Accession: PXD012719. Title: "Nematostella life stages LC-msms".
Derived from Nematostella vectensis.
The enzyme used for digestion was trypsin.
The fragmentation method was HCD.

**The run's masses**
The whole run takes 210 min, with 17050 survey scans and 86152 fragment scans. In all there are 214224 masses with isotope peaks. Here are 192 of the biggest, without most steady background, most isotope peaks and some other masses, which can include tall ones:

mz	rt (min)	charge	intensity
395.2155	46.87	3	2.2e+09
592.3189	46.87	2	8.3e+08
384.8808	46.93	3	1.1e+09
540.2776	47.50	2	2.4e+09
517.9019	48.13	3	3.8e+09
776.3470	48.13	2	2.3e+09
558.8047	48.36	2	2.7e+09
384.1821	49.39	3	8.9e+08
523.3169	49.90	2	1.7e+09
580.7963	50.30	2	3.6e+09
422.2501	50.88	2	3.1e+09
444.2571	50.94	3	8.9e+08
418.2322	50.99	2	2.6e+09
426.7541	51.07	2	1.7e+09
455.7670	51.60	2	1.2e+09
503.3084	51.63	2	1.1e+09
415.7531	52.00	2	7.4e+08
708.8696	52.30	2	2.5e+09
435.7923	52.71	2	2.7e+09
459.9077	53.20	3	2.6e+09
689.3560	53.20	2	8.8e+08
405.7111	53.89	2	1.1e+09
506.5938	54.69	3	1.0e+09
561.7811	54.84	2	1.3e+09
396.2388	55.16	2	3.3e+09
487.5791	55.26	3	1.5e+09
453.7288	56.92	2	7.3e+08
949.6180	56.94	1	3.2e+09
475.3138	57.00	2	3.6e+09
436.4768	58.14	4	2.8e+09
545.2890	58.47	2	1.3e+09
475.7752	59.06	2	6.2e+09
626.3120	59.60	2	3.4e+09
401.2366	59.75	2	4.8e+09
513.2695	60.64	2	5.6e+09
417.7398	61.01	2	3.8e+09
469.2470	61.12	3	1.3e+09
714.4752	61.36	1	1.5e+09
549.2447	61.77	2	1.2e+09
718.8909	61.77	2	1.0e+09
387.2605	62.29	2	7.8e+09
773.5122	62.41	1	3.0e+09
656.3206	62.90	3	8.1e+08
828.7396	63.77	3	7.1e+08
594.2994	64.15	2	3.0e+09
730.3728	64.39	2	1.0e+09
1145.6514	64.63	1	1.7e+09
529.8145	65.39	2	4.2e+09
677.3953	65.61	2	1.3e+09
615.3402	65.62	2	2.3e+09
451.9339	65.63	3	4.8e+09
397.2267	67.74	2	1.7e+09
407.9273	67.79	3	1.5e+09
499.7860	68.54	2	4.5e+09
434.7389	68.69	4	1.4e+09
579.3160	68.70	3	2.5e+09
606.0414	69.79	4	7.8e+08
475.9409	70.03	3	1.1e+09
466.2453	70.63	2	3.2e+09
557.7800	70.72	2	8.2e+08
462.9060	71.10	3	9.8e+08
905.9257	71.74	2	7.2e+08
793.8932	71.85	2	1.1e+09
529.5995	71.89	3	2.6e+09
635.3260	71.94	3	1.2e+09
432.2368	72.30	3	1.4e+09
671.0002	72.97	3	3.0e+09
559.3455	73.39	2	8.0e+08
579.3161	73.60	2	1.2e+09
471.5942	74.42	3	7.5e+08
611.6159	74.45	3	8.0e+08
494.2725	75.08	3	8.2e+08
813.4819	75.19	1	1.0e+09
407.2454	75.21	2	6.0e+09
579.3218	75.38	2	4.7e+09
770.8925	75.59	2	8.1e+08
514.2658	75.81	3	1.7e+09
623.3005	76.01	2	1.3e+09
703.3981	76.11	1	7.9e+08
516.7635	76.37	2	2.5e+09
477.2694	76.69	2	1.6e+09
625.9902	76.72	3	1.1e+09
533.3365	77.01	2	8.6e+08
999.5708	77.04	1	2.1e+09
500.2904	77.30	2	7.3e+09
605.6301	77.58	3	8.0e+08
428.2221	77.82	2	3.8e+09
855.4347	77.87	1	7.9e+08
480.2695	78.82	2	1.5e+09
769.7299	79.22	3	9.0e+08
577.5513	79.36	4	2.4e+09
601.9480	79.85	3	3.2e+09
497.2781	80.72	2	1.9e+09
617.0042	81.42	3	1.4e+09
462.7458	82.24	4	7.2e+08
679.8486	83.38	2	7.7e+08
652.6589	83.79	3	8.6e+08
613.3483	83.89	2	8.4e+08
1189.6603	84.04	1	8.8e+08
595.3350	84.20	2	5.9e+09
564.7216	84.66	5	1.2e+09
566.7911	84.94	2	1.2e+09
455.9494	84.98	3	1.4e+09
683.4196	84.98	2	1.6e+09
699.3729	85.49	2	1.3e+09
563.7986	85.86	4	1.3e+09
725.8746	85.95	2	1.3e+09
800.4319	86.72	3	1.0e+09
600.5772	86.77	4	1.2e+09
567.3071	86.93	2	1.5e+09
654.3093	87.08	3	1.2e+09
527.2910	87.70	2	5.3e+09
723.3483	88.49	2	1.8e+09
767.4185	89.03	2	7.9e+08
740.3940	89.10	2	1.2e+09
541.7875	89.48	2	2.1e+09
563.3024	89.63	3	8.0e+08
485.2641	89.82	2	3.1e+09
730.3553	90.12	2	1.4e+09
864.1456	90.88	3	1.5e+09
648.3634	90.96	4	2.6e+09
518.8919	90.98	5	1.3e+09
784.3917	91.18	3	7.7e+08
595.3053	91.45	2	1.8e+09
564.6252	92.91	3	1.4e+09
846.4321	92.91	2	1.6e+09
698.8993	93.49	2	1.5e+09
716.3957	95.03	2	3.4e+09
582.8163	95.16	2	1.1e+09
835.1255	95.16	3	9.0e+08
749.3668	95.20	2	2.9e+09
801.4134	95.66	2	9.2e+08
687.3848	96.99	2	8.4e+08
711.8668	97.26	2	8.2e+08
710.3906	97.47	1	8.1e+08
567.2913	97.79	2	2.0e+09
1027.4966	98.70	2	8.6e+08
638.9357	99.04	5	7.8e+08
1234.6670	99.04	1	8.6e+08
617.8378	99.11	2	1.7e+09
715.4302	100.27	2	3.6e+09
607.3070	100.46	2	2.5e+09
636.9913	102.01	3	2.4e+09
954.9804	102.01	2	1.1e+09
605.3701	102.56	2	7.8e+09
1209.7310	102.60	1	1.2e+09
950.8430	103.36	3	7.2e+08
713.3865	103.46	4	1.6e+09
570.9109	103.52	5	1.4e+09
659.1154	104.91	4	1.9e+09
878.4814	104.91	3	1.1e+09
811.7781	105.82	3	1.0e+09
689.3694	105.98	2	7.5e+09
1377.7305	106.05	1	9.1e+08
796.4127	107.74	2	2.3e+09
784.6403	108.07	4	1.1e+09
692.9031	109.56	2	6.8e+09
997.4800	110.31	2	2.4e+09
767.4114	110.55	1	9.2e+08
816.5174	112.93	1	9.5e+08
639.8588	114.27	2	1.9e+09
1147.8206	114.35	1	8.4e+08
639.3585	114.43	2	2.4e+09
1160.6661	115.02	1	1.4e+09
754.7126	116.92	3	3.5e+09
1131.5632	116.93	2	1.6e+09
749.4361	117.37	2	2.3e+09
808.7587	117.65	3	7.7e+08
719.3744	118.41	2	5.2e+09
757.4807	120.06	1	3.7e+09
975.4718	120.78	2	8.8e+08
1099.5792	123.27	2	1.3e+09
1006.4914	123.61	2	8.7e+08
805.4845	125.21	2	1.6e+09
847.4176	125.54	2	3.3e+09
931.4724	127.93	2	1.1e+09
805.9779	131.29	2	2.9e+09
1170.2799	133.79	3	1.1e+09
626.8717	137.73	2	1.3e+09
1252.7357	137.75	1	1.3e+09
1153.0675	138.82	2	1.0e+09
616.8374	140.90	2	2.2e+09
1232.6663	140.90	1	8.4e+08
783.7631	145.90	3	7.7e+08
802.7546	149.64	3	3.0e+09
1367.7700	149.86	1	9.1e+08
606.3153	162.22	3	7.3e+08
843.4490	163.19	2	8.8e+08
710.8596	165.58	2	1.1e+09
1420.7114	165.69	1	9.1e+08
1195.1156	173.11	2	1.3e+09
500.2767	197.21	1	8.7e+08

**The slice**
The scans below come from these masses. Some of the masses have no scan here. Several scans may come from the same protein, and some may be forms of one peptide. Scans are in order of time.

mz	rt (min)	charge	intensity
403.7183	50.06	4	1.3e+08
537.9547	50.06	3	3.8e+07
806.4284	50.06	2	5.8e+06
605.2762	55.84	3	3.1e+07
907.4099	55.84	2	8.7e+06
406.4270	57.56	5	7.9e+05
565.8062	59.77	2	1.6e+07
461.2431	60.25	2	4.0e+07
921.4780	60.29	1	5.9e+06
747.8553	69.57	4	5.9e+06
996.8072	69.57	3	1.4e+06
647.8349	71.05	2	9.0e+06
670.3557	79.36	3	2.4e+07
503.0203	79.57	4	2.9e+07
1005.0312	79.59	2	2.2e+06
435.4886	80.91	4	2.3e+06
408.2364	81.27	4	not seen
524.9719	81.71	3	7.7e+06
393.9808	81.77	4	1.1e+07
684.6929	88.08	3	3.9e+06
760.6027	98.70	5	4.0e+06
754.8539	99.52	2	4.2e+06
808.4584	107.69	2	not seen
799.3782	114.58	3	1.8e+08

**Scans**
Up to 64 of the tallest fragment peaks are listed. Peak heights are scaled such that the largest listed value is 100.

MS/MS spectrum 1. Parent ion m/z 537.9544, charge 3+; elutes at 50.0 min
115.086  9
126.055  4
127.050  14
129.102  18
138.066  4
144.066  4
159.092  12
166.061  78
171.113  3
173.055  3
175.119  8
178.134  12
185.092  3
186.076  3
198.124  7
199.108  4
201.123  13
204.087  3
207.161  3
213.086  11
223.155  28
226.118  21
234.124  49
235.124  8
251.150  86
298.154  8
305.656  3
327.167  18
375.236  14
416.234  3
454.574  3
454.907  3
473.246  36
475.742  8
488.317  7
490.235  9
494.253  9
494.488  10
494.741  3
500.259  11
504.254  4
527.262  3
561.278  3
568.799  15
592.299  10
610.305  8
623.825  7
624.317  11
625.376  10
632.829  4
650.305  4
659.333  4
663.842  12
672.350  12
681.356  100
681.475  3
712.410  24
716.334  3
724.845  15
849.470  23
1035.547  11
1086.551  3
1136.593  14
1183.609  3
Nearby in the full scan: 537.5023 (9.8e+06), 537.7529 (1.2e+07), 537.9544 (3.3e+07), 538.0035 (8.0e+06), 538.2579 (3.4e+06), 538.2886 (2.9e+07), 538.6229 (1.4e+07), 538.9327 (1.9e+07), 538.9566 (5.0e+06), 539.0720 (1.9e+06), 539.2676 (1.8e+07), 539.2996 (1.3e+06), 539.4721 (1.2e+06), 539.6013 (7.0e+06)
ID: IHPQTWHSHISLR 0.99
Protein: Uncharacterized protein (NEMVEDRAFT_v1g247592, A7SV43)
Peak identities: {"immonium W": 159.09, "y1": 175.12, "int(PQ-CO)": 198.12, "int(IS)": 201.12, "a2": 223.16, "int(PQ)": 226.12, "b2": 251.15, "int(PQT)": 327.17, "y3": 375.24, "y7-H2O 2+": 416.23, "y11 3+": 454.57, "y11 3+ isotope": 454.91, "y4": 488.32, "y12 3+": 500.26, "y9 2+": 568.80, "b10-H2O 2+": 610.31, "y10-H2O 2+": 623.83, "y10-NH3 2+": 624.32, "y5": 625.38, "y10 2+": 632.83, "int(PQTWH)": 650.31, "y11-H2O 2+": 672.35, "y11 2+": 681.36, "y6": 712.41, "y7": 849.47, "y8": 1035.55, "y9": 1136.59}

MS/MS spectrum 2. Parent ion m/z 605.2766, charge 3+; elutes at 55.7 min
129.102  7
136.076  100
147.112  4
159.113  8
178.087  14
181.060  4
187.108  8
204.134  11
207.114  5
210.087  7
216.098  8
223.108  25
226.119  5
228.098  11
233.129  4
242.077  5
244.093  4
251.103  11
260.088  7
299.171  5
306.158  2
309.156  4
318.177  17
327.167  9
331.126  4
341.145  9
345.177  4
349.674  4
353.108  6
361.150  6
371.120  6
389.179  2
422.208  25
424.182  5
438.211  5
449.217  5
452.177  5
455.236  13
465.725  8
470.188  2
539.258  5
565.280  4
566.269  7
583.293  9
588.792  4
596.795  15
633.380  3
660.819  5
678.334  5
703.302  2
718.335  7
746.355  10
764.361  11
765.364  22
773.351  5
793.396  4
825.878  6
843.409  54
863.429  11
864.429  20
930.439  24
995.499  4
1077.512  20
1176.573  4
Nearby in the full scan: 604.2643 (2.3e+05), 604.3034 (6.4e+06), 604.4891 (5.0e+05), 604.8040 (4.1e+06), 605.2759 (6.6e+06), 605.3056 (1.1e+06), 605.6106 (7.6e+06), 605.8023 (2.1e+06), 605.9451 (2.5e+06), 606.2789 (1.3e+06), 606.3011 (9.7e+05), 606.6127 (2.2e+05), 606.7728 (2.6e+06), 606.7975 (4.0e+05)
ID: YSQDGSVFSPYQHNGK 0.99
Protein: Uncharacterized protein (NEMVEDRAFT_v1g247592, A7SV43)
Peak identities: {"y1-H2O": 129.10, "immonium Y": 136.08, "y1": 147.11, "y2-NH3": 187.11, "y2": 204.13, "int(SQ)": 216.10, "a2": 223.11, "int(DGS-H2O)": 242.08, "int(QD)": 244.09, "b2": 251.10, "int(DGS)": 260.09, "y3": 318.18, "int(SQD)": 331.13, "b3-H2O": 361.15, "int(PYQ)": 389.18, "y7 2+": 422.21, "y4-NH3": 438.21, "y4": 455.24, "y8 2+": 465.73, "y9 2+": 539.26, "y5-NH3": 566.27, "y5": 583.29, "y10 2+": 588.79, "y12 2+": 660.82, "y13 2+": 718.34, "y6": 746.36, "y14-H2O 2+": 773.35, "y15 2+": 825.88, "y7": 843.41, "y8": 930.44, "y9": 1077.51, "y10": 1176.57}

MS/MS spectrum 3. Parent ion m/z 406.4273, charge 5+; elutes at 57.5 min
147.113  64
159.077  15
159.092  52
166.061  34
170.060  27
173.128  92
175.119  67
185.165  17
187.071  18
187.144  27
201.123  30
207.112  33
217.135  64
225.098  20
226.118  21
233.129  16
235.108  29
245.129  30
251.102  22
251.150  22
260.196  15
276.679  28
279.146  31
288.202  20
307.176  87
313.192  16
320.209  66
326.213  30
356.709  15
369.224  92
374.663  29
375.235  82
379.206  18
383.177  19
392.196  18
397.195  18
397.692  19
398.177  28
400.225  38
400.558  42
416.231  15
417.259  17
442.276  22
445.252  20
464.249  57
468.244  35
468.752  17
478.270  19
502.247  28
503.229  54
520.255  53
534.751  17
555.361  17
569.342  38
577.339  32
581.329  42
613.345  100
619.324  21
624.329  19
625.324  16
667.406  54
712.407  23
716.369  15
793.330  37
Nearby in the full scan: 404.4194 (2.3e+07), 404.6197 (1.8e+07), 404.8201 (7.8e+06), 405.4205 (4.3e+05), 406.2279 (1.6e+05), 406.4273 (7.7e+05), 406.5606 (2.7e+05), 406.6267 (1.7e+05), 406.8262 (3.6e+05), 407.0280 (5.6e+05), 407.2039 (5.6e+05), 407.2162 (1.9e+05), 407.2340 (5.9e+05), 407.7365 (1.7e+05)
Compared with scan 1, this peptide measures about 416.26 Da heavier. Shared peaks include that scan's y1, y3 and y6. Shifted by that mass: that scan's b2 to 667.41 (b5 here).
ID: FIRIHPQTWHSHISLR 0.90
Protein: Uncharacterized protein (NEMVEDRAFT_v1g247592, A7SV43)
Peak identities: {"immonium W": 159.09, "y1": 175.12, "y2": 288.20, "y5 2+": 313.19, "y6 2+": 356.71, "y3": 375.24, "y7-H2O 2+": 416.23, "b3": 417.26, "b5": 667.41, "y6": 712.41}

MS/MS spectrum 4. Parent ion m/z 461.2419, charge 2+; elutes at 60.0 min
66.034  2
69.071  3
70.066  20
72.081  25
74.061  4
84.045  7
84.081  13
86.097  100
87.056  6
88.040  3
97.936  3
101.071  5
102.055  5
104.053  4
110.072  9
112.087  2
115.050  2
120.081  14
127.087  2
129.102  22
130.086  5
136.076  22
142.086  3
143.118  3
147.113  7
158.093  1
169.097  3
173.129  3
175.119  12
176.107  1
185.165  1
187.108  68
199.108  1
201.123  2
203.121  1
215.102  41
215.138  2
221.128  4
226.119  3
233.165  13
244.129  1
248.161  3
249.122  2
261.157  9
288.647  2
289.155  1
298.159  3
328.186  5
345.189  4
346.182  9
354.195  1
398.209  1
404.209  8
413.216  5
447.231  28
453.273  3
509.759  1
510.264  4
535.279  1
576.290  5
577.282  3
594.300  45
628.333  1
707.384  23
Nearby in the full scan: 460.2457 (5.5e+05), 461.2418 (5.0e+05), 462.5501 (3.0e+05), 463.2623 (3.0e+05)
ID: DVIFTGNR 0.95
Protein: Uncharacterized protein (NEMVEDRAFT_v1g247592, A7SV43)
Peak identities: {"immonium V": 72.08, "immonium T": 74.06, "immonium L/I": 86.10, "immonium N": 87.06, "a1": 88.04, "immonium R-NH3": 112.09, "immonium F": 120.08, "y1-NH3": 158.09, "y1": 175.12, "a2": 187.11, "b2": 215.10, "int(FT-CO)": 221.13, "int(IF-CO)": 233.17, "int(FT)": 249.12, "int(IF)": 261.16, "y5-H2O 2+": 288.65, "b3": 328.19, "y6-H2O 2+": 345.19, "y3": 346.18, "y6 2+": 354.20, "y4": 447.23, "y5-H2O": 576.29, "y5": 594.30, "y6": 707.38}

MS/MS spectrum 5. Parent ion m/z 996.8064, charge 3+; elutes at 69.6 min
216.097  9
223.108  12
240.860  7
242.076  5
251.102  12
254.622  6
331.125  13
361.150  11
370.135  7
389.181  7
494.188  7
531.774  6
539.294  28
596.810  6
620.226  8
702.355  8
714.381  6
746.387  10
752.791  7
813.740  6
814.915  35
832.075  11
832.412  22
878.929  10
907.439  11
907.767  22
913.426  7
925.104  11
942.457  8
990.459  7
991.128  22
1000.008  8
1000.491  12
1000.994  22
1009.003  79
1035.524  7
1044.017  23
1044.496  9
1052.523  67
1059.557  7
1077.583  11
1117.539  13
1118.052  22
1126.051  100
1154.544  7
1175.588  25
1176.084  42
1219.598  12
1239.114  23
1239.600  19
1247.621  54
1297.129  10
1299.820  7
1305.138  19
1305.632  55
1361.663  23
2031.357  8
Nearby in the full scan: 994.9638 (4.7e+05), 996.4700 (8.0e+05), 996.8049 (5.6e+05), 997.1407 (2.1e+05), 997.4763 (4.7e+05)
ID: YSQDGSVFSPYQHNGKDVIFTGNRDR selected as M+1 0.90
Protein: Uncharacterized protein (NEMVEDRAFT_v1g247592, A7SV43)
Peak identities: {"int(SQ)": 216.10, "a2": 223.11, "b2": 251.10, "int(SQD)": 331.13, "b3-H2O": 361.15, "int(PYQ)": 389.18, "b4": 494.19, "y9 2+": 539.29, "y10 2+": 596.81, "b6-H2O": 620.23, "y13 2+": 746.39, "y14 2+": 814.92, "precursor-H2O 3+": 990.46, "y17-H2O 2+": 1000.01, "y17-NH3 2+": 1000.49, "y17-NH3 2+ isotope": 1000.99, "y17 2+": 1009.00, "y18-NH3 2+": 1044.02, "y18 2+": 1052.52, "y9-H2O": 1059.56, "y9": 1077.58, "y19-NH3 2+": 1117.54, "y19 2+": 1126.05, "y20 2+": 1175.59, "y20 2+ isotope": 1176.08, "y22-NH3 2+": 1239.11, "y22 2+": 1247.62, "y23 2+": 1305.14, "y23 2+ isotope": 1305.63}

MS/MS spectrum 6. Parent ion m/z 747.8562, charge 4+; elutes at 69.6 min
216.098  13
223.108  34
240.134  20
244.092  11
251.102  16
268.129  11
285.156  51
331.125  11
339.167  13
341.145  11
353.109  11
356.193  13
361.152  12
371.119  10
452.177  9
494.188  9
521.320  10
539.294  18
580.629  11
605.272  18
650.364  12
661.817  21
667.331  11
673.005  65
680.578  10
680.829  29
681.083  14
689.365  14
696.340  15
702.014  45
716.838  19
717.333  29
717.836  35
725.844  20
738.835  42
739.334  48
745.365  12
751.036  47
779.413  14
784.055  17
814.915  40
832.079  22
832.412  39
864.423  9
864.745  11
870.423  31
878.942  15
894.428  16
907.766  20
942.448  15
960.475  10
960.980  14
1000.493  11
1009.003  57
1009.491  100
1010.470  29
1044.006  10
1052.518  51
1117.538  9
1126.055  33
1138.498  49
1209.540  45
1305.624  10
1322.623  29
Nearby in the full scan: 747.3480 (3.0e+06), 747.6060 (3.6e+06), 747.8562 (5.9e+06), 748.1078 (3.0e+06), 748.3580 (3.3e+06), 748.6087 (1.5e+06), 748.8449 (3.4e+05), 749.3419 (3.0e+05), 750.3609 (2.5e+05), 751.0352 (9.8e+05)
ID: YSQDGSVFSPYQHNGKDVIFTGNRDR selected as M+1 0.90
Protein: Uncharacterized protein (NEMVEDRAFT_v1g247592, A7SV43)
Peak identities: {"a2": 223.11, "b2": 251.10, "int(SQD)": 331.13, "b3-H2O": 361.15, "b4": 494.19, "y9 2+": 539.29, "y17 3+": 673.01, "y12 2+": 689.37, "y18 3+": 702.01, "y19 3+": 751.04, "y20 3+": 784.06, "y14 2+": 814.92, "y22 3+": 832.08, "y22 3+ isotope": 832.41, "y23 3+": 870.42, "y15 2+": 878.94, "y16 2+": 960.48, "y16 2+ isotope": 960.98, "y17-NH3 2+": 1000.49, "y17 2+": 1009.00, "y18-NH3 2+": 1044.01, "y18 2+": 1052.52, "y19-NH3 2+": 1117.54, "y19 2+": 1126.06}

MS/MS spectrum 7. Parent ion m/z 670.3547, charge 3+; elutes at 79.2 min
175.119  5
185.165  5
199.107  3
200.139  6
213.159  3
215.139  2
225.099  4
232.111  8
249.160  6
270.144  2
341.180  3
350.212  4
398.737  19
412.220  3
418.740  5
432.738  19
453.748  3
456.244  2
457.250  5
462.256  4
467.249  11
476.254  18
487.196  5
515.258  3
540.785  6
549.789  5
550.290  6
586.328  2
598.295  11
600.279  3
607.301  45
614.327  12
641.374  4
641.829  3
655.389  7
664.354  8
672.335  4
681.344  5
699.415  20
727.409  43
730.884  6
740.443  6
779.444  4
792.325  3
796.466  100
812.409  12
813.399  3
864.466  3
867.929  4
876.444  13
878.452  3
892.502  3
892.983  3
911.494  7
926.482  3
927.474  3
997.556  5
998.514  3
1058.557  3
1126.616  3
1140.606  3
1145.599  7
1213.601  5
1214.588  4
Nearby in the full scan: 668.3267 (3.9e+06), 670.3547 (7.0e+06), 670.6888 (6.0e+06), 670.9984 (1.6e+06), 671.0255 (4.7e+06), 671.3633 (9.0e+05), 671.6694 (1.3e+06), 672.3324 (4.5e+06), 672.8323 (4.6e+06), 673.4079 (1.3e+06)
ID: DRGSVVLHSFDPPITNVR 0.99
Protein: Uncharacterized protein (NEMVEDRAFT_v1g247592, A7SV43)
Peak identities: {"y1": 175.12, "int(VL-CO)": 185.17, "int(VL)": 213.16, "int(IT)": 215.14, "int(HS)": 225.10, "y6 2+": 350.21, "y7 2+": 398.74, "b8 2+": 432.74, "b9-H2O 2+": 467.25, "b9 2+": 476.25, "int(HSFD)": 487.20, "b5": 515.26, "b10-H2O 2+": 540.79, "b10 2+": 549.79, "b10 2+ isotope": 550.29, "a6": 586.33, "b11-H2O 2+": 598.30, "b11 2+": 607.30, "b6": 614.33, "y11 2+": 641.83, "precursor-H2O 3+": 664.35, "y6": 699.42, "b7": 727.41, "y7-NH3": 779.44, "y7": 796.47, "b8": 864.47, "y8": 911.49, "y9": 1058.56, "y10": 1145.60, "b11": 1213.60}

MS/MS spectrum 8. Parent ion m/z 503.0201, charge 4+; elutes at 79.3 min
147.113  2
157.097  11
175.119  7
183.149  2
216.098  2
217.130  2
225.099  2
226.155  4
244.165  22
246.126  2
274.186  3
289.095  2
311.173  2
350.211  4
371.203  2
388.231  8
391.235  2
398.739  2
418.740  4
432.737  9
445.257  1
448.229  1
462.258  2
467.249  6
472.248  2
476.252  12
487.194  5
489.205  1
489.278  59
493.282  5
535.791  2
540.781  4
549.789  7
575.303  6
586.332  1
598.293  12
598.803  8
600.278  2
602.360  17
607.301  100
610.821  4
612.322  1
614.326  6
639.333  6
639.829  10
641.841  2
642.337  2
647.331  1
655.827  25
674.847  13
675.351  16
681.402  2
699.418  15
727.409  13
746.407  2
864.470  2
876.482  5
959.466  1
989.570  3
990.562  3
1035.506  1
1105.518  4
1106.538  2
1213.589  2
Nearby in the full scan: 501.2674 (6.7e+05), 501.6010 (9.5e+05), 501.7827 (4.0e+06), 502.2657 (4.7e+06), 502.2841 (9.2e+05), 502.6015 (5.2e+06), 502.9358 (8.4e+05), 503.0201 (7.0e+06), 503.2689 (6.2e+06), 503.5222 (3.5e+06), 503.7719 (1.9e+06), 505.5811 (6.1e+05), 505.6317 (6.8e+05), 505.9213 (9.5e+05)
Same neutral mass as scan 7, in a different charge state and at about the same time. Shared peaks include that scan's b10 2+, b11, b11 2+, y1, y6, y6 2+, y7 2+ and y11 2+.
ID: DRGSVVLHSFDPPITNVR 0.99
Protein: Uncharacterized protein (NEMVEDRAFT_v1g247592, A7SV43)
Peak identities: {"y1": 175.12, "int(TN)": 216.10, "int(HS)": 225.10, "y2": 274.19, "y6 2+": 350.21, "y3-NH3": 371.20, "y3": 388.23, "y7 2+": 398.74, "b8 2+": 432.74, "b9-H2O 2+": 467.25, "y4-NH3": 472.25, "b9 2+": 476.25, "int(HSFD)": 487.19, "y4": 489.28, "b10-H2O 2+": 540.78, "b10 2+": 549.79, "a6": 586.33, "b11-H2O 2+": 598.29, "y5": 602.36, "b11 2+": 607.30, "b17 3+": 612.32, "b6": 614.33, "y11 2+": 641.84, "y11 2+ isotope": 642.34, "b12 2+": 655.83, "y6-H2O": 681.40, "y6": 699.42, "b7": 727.41, "b8": 864.47, "b11": 1213.59}

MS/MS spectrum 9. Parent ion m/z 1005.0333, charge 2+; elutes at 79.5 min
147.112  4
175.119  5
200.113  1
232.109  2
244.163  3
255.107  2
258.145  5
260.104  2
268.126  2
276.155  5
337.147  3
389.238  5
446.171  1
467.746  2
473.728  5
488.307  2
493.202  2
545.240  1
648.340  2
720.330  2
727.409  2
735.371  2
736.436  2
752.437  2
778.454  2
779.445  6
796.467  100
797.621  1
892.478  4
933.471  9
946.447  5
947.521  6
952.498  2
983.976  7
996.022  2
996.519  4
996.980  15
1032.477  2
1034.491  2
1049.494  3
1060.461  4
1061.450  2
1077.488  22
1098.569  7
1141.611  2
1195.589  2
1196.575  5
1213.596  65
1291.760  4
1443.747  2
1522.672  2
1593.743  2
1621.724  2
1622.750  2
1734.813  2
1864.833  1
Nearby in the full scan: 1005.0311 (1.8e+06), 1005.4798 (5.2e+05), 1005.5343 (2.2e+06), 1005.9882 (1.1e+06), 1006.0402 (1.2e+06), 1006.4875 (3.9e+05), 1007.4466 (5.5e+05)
The same neutral mass as scan 8, in a different charge state and at about the same time. Shared peaks include that scan's b7, b11 and y1.
ID: DRGSVVLHSFDPPITNVR 0.90
Protein: Uncharacterized protein (NEMVEDRAFT_v1g247592, A7SV43)
Peak identities: {"y1": 175.12, "b2-NH3": 255.11, "b7": 727.41, "y7-H2O": 778.45, "y7-NH3": 779.45, "y7": 796.47, "y17 2+": 947.52, "precursor-H2O 2+": 996.02, "precursor-NH3 2+": 996.52, "b10": 1098.57, "b11-H2O": 1195.59, "b11-NH3": 1196.58, "b11": 1213.60}

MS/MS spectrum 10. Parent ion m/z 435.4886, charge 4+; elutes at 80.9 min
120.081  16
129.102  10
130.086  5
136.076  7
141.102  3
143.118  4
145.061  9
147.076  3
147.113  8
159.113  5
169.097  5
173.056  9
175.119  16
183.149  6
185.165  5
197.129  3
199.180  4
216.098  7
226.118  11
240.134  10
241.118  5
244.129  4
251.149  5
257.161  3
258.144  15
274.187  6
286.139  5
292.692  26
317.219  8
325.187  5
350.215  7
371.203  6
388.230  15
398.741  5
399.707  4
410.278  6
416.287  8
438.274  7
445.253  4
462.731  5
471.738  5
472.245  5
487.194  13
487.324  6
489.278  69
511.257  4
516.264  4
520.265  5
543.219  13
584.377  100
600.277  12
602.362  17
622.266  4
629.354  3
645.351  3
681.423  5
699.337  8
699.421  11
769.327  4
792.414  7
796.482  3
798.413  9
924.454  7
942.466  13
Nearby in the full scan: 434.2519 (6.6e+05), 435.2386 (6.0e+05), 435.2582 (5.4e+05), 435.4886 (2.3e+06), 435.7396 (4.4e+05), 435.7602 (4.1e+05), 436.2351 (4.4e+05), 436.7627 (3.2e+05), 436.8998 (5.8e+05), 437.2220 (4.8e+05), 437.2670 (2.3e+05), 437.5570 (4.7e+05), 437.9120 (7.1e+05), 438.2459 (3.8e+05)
ID: GSVVLHSFDPPITNVR selected as M+1 0.99
Protein: Uncharacterized protein (NEMVEDRAFT_v1g247592, A7SV43)
Peak identities: {"immonium F": 120.08, "b2": 145.06, "y1": 175.12, "int(TN)": 216.10, "b3-H2O": 226.12, "b3": 244.13, "int(LH)": 251.15, "y2-NH3": 257.16, "y2": 274.19, "b4-H2O": 325.19, "y6 2+": 350.22, "y3-NH3": 371.20, "y3": 388.23, "y7 2+": 398.74, "b5-H2O": 438.27, "b9-H2O 2+": 462.73, "b9 2+": 471.74, "int(HSFD)": 487.19, "y4": 489.28, "b10-H2O 2+": 511.26, "b10 2+": 520.27, "y5": 602.36, "y6": 699.42, "b9-H2O": 924.45, "b9": 942.47}

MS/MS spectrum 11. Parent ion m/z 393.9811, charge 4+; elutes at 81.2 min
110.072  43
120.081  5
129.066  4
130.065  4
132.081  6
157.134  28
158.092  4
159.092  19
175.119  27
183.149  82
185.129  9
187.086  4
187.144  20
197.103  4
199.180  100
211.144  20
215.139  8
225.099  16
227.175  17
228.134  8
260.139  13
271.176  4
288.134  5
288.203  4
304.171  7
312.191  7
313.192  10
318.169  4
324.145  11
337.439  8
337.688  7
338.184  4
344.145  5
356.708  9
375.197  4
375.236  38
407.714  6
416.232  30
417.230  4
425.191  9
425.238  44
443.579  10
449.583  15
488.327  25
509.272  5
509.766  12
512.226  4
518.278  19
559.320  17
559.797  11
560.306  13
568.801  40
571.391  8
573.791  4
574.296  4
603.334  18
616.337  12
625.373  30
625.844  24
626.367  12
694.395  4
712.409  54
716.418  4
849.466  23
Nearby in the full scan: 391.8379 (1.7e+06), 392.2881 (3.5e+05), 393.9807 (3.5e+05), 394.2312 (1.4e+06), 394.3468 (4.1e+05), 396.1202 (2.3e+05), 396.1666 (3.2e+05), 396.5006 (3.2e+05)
ID: LLPLTWHSHISLR 0.99
Protein: Uncharacterized protein (NEMVEDRAFT_v1g247592, A7SV43)
Peak identities: {"immonium H": 110.07, "y1-NH3": 158.09, "immonium W": 159.09, "y1": 175.12, "int(LP-CO)": 183.15, "int(LT-CO)": 187.14, "int(HS-CO)": 197.10, "a2": 199.18, "int(LP)": 211.14, "int(LT)": 215.14, "int(HS)": 225.10, "b2": 227.18, "int(TW-CO)": 260.14, "y2-NH3": 271.18, "int(TW)": 288.13, "y2": 288.20, "int(PLT)": 312.19, "y5 2+": 313.19, "int(WH)": 324.15, "y11 4+": 337.44, "y11 4+ isotope": 337.69, "int(SHI)": 338.18, "y6 2+": 356.71, "y3": 375.24, "y7-H2O 2+": 416.23, "y10 3+": 417.23, "int(TWH)": 425.19, "y7 2+": 425.24, "y11 3+": 449.58, "y8-H2O 2+": 509.27, "y8-NH3 2+": 509.77, "int(TWHS)": 512.23, "y8 2+": 518.28, "y9-H2O 2+": 559.80, "y9 2+": 568.80, "y10-H2O 2+": 616.34, "y5": 625.37, "y6-H2O": 694.40, "y6": 712.41, "y7": 849.47}

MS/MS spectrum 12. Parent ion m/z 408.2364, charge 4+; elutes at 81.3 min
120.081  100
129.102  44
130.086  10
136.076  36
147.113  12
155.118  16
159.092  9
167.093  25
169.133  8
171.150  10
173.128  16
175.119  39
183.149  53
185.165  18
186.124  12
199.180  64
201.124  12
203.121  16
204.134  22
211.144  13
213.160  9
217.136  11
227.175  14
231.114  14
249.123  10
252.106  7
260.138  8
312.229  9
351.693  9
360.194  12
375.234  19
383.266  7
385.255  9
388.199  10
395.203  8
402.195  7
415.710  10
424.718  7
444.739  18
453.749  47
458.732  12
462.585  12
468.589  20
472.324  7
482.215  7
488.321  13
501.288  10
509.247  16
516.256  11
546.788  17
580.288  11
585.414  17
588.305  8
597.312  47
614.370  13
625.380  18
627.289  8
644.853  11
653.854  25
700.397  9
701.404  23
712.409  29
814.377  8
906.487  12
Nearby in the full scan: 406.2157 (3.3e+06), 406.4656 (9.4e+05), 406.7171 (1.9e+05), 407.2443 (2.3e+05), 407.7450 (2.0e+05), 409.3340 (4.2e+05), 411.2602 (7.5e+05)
Relative to scan 11, the neutral mass is about 57.02 Da heavier. Shared peaks include that scan's b2, y1, y3, y5 and y6. Moved by the same mass, divided by the ion's charge: that scan's y7 to 906.49, y7 2+ to 453.75, y8 2+ to 546.79, y9 2+ to 597.31, y11 3+ to 468.59.
ID: LLPLTWH[Carbamidomethyl]SHISLR 0.90
Protein: Uncharacterized protein (NEMVEDRAFT_v1g247592, A7SV43)
Peak identities: {"immonium W": 159.09, "y1": 175.12, "a2": 199.18, "b2": 227.18, "y11 4+": 351.69, "y3": 375.23, "y7-H2O 2+": 444.74, "y7 2+": 453.75, "y11 3+": 468.59, "int(TWH[Carbamidomethyl])": 482.22, "y4": 488.32, "y8 2+": 546.79, "y9-H2O 2+": 588.31, "y9 2+": 597.31, "y5": 625.38, "y10-H2O 2+": 644.85, "y10 2+": 653.85, "y6": 712.41, "y7": 906.49}

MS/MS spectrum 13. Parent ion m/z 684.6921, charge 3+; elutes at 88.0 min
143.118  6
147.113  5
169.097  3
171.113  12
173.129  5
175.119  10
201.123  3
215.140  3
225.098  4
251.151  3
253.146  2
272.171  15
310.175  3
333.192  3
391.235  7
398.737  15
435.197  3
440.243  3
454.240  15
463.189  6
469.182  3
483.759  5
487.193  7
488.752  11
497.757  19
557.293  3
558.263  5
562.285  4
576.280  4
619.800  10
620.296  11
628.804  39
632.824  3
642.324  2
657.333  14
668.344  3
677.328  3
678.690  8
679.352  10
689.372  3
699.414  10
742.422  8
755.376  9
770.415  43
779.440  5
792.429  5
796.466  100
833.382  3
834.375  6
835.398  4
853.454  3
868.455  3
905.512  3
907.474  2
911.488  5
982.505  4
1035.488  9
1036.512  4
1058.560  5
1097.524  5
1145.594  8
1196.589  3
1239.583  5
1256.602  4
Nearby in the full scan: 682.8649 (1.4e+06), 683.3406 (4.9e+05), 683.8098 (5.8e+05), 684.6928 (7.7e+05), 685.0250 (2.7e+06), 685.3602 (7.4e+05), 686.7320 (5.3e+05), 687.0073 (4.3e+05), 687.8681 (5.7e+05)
ID: [Carbamyl]-DRGSVVLHSFDPPITNVR 0.40
Protein: Uncharacterized protein (NEMVEDRAFT_v1g247592, A7SV43), if the peptide is right
Peak identities: {"y1": 175.12, "int(IT)": 215.14, "int(HS)": 225.10, "int(LH)": 251.15, "y7 2+": 398.74, "b8 2+": 454.24, "int(HSFD)": 487.19, "b9-H2O 2+": 488.75, "b9 2+": 497.76, "b5": 558.26, "b10-H2O 2+": 562.29, "b11-H2O 2+": 619.80, "b11-NH3 2+": 620.30, "b11 2+": 628.80, "y11-H2O 2+": 632.82, "b6": 657.33, "b12 2+": 677.33, "precursor-H2O 3+": 678.69, "y12-H2O 2+": 689.37, "y6": 699.41, "a7": 742.42, "b7": 770.42, "y7-NH3": 779.44, "y7": 796.47, "b8": 907.47, "y8": 911.49, "y9": 1058.56, "y10": 1145.59, "b11-NH3": 1239.58, "b11": 1256.60}

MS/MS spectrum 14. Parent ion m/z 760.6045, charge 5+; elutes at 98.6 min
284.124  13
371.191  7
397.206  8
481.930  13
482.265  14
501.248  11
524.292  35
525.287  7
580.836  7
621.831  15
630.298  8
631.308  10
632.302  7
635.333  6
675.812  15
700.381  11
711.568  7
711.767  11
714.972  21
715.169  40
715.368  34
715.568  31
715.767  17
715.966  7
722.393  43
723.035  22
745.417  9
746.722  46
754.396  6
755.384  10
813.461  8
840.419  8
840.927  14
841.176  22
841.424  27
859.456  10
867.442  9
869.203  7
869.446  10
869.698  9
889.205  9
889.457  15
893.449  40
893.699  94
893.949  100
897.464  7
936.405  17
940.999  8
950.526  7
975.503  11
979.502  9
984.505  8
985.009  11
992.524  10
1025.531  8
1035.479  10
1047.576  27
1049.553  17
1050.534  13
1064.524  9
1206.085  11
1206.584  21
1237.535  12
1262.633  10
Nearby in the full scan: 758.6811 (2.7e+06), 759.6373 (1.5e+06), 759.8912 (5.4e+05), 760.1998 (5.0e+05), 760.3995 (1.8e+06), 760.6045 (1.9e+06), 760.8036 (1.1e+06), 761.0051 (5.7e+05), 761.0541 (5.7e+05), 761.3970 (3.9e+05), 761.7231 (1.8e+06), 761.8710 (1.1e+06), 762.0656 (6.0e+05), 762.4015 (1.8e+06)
ID: LLPLTWHSHISLRLEFYSC[Carbamidomethyl]PGEIPHLAKPC[Carbamidomethyl]PK selected as M+2 0.90
Protein: Uncharacterized protein (NEMVEDRAFT_v1g247592, A7SV43)
Peak identities: {"y13 3+": 481.93, "y13 3+ isotope": 482.27, "y4": 501.25, "y9 2+": 524.29, "y10 2+": 580.84, "y6": 700.38, "y30 5+": 714.97, "y30 5+ isotope": 715.17, "y30 5+ 2nd isotope": 715.37, "y30 5+ 3rd isotope": 715.57, "y13 2+": 722.39, "y7": 813.46, "y8": 950.53, "y25 3+": 979.50, "y9": 1047.58}

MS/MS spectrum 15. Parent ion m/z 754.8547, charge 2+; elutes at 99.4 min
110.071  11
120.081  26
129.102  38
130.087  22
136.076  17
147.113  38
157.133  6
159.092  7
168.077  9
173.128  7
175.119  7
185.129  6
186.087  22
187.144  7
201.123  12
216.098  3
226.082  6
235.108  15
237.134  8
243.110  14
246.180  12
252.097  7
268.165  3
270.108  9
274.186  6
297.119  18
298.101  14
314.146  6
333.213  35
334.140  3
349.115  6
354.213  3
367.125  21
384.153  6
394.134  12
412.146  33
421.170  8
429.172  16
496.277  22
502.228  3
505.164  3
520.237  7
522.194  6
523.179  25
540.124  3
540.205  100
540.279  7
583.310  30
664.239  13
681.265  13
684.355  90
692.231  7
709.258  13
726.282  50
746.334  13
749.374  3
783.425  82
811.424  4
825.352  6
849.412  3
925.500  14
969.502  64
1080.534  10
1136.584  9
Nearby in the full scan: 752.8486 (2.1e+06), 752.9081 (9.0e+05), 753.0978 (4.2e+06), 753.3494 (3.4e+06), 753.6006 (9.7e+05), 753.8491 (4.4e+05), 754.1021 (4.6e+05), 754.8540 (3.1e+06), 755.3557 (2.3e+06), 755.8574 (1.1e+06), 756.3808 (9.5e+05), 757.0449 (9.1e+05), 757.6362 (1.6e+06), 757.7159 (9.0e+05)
ID: [Gln->pyro-Glu]-QDANQWVTSYSVK 0.99
Protein: Uncharacterized protein (NEMVEDRAFT_v1g247592, A7SV43)
Peak identities: {"y1-H2O": 129.10, "y1-NH3": 130.09, "immonium Y": 136.08, "y1": 147.11, "immonium W": 159.09, "int(VT-CO)": 173.13, "int(AN)": 186.09, "int(VT)": 201.12, "int(NQ)": 243.11, "y2": 246.18, "a3": 270.11, "b3": 298.10, "int(ANQ)": 314.15, "y3": 333.21, "a4": 384.15, "b4-H2O": 394.13, "b4": 412.15, "int(DANQ)": 429.17, "y4": 496.28, "b5-H2O": 522.19, "b5-NH3": 523.18, "b5": 540.21, "y9-H2O 2+": 540.28, "y5": 583.31, "y6": 684.36, "b6-NH3": 709.26, "b6": 726.28, "precursor-NH3 2+": 746.33, "y7": 783.43, "b7": 825.35, "y8": 969.50, "y9-NH3": 1080.53}

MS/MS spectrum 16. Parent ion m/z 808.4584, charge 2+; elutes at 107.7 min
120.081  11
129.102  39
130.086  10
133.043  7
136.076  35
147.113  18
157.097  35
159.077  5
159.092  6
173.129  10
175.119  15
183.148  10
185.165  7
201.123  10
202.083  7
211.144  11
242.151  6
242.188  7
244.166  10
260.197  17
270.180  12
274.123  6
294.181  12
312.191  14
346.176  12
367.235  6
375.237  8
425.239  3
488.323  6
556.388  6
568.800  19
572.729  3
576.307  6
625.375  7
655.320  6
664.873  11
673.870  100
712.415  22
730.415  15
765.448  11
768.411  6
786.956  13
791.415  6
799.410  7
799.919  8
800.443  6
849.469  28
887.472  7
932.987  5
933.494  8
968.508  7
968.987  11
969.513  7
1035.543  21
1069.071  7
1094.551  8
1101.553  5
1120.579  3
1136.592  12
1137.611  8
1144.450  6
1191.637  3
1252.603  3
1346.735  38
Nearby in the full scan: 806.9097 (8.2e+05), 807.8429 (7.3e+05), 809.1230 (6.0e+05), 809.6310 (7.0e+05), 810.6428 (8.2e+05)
Against scan 12, this peptide measures about 14.01 Da lighter. The peaks in common include that scan's y1, y3, y4, y5 and y6.
ID: [Carbamyl]-LLPLTWHSHISLR 0.85
Protein: Uncharacterized protein (NEMVEDRAFT_v1g247592, A7SV43)
Peak identities: {"a1": 129.10, "b1": 157.10, "immonium W": 159.09, "int(IS-CO)": 173.13, "y1": 175.12, "int(LP-CO)": 183.15, "int(IS)": 201.12, "int(LP)": 211.14, "a2": 242.19, "b2": 270.18, "int(PLT-H2O)": 294.18, "int(PLT)": 312.19, "b3": 367.24, "y3": 375.24, "y7 2+": 425.24, "y4": 488.32, "y9 2+": 568.80, "y5": 625.38, "y11-H2O 2+": 664.87, "y11 2+": 673.87, "y6": 712.42, "y12 2+": 730.42, "y7": 849.47, "y8": 1035.54, "y9": 1136.59, "y11": 1346.74}

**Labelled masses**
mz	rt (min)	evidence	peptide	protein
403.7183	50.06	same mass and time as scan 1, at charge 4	IHPQTWHSHISLR	Uncharacterized protein (A7SV43)
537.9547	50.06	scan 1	IHPQTWHSHISLR	Uncharacterized protein (A7SV43)
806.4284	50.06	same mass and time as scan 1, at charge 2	IHPQTWHSHISLR	Uncharacterized protein (A7SV43)
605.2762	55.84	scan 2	YSQDGSVFSPYQHNGK	Uncharacterized protein (A7SV43)
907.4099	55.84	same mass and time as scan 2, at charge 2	YSQDGSVFSPYQHNGK	Uncharacterized protein (A7SV43)
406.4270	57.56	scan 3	FIRIHPQTWHSHISLR	Uncharacterized protein (A7SV43)
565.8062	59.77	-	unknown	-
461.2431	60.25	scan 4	DVIFTGNR	Uncharacterized protein (A7SV43)
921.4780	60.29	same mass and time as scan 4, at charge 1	DVIFTGNR	Uncharacterized protein (A7SV43)
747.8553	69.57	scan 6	YSQDGSVFSPYQHNGKDVIFTGNRDR selected as M+1	Uncharacterized protein (A7SV43)
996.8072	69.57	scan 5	YSQDGSVFSPYQHNGKDVIFTGNRDR selected as M+1	Uncharacterized protein (A7SV43)
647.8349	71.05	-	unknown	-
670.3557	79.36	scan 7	DRGSVVLHSFDPPITNVR	Uncharacterized protein (A7SV43)
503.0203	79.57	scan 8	DRGSVVLHSFDPPITNVR	Uncharacterized protein (A7SV43)
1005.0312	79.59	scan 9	DRGSVVLHSFDPPITNVR	Uncharacterized protein (A7SV43)
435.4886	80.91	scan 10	GSVVLHSFDPPITNVR selected as M+1	Uncharacterized protein (A7SV43)
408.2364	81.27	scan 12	LLPLTWH[Carbamidomethyl]SHISLR	Uncharacterized protein (A7SV43)
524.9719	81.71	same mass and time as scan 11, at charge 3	LLPLTWHSHISLR	Uncharacterized protein (A7SV43)
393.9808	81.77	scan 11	LLPLTWHSHISLR	Uncharacterized protein (A7SV43)
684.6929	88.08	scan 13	[Carbamyl]-DRGSVVLHSFDPPITNVR (only a guess)	Uncharacterized protein (A7SV43), if the peptide is right
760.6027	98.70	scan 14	LLPLTWHSHISLRLEFYSC[Carbamidomethyl]PGEIPHLAKPC[Carbamidomethyl]PK selected as M+2	Uncharacterized protein (A7SV43)
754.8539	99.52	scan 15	[Gln->pyro-Glu]-QDANQWVTSYSVK	Uncharacterized protein (A7SV43)
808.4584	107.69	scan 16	[Carbamyl]-LLPLTWHSHISLR	Uncharacterized protein (A7SV43)
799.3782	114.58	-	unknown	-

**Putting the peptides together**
- Scans 1, 2, 3, 4, 5, 6, 7, 8, 9, 10, 11, 12, 14, 15 and 16: 10 peptides of Uncharacterized protein (NEMVEDRAFT_v1g247592, A7SV43). These scans cover residues 936-951, 1044-1098 and 1102-1133 of its 1323 residues. Scan 13 may belong here too.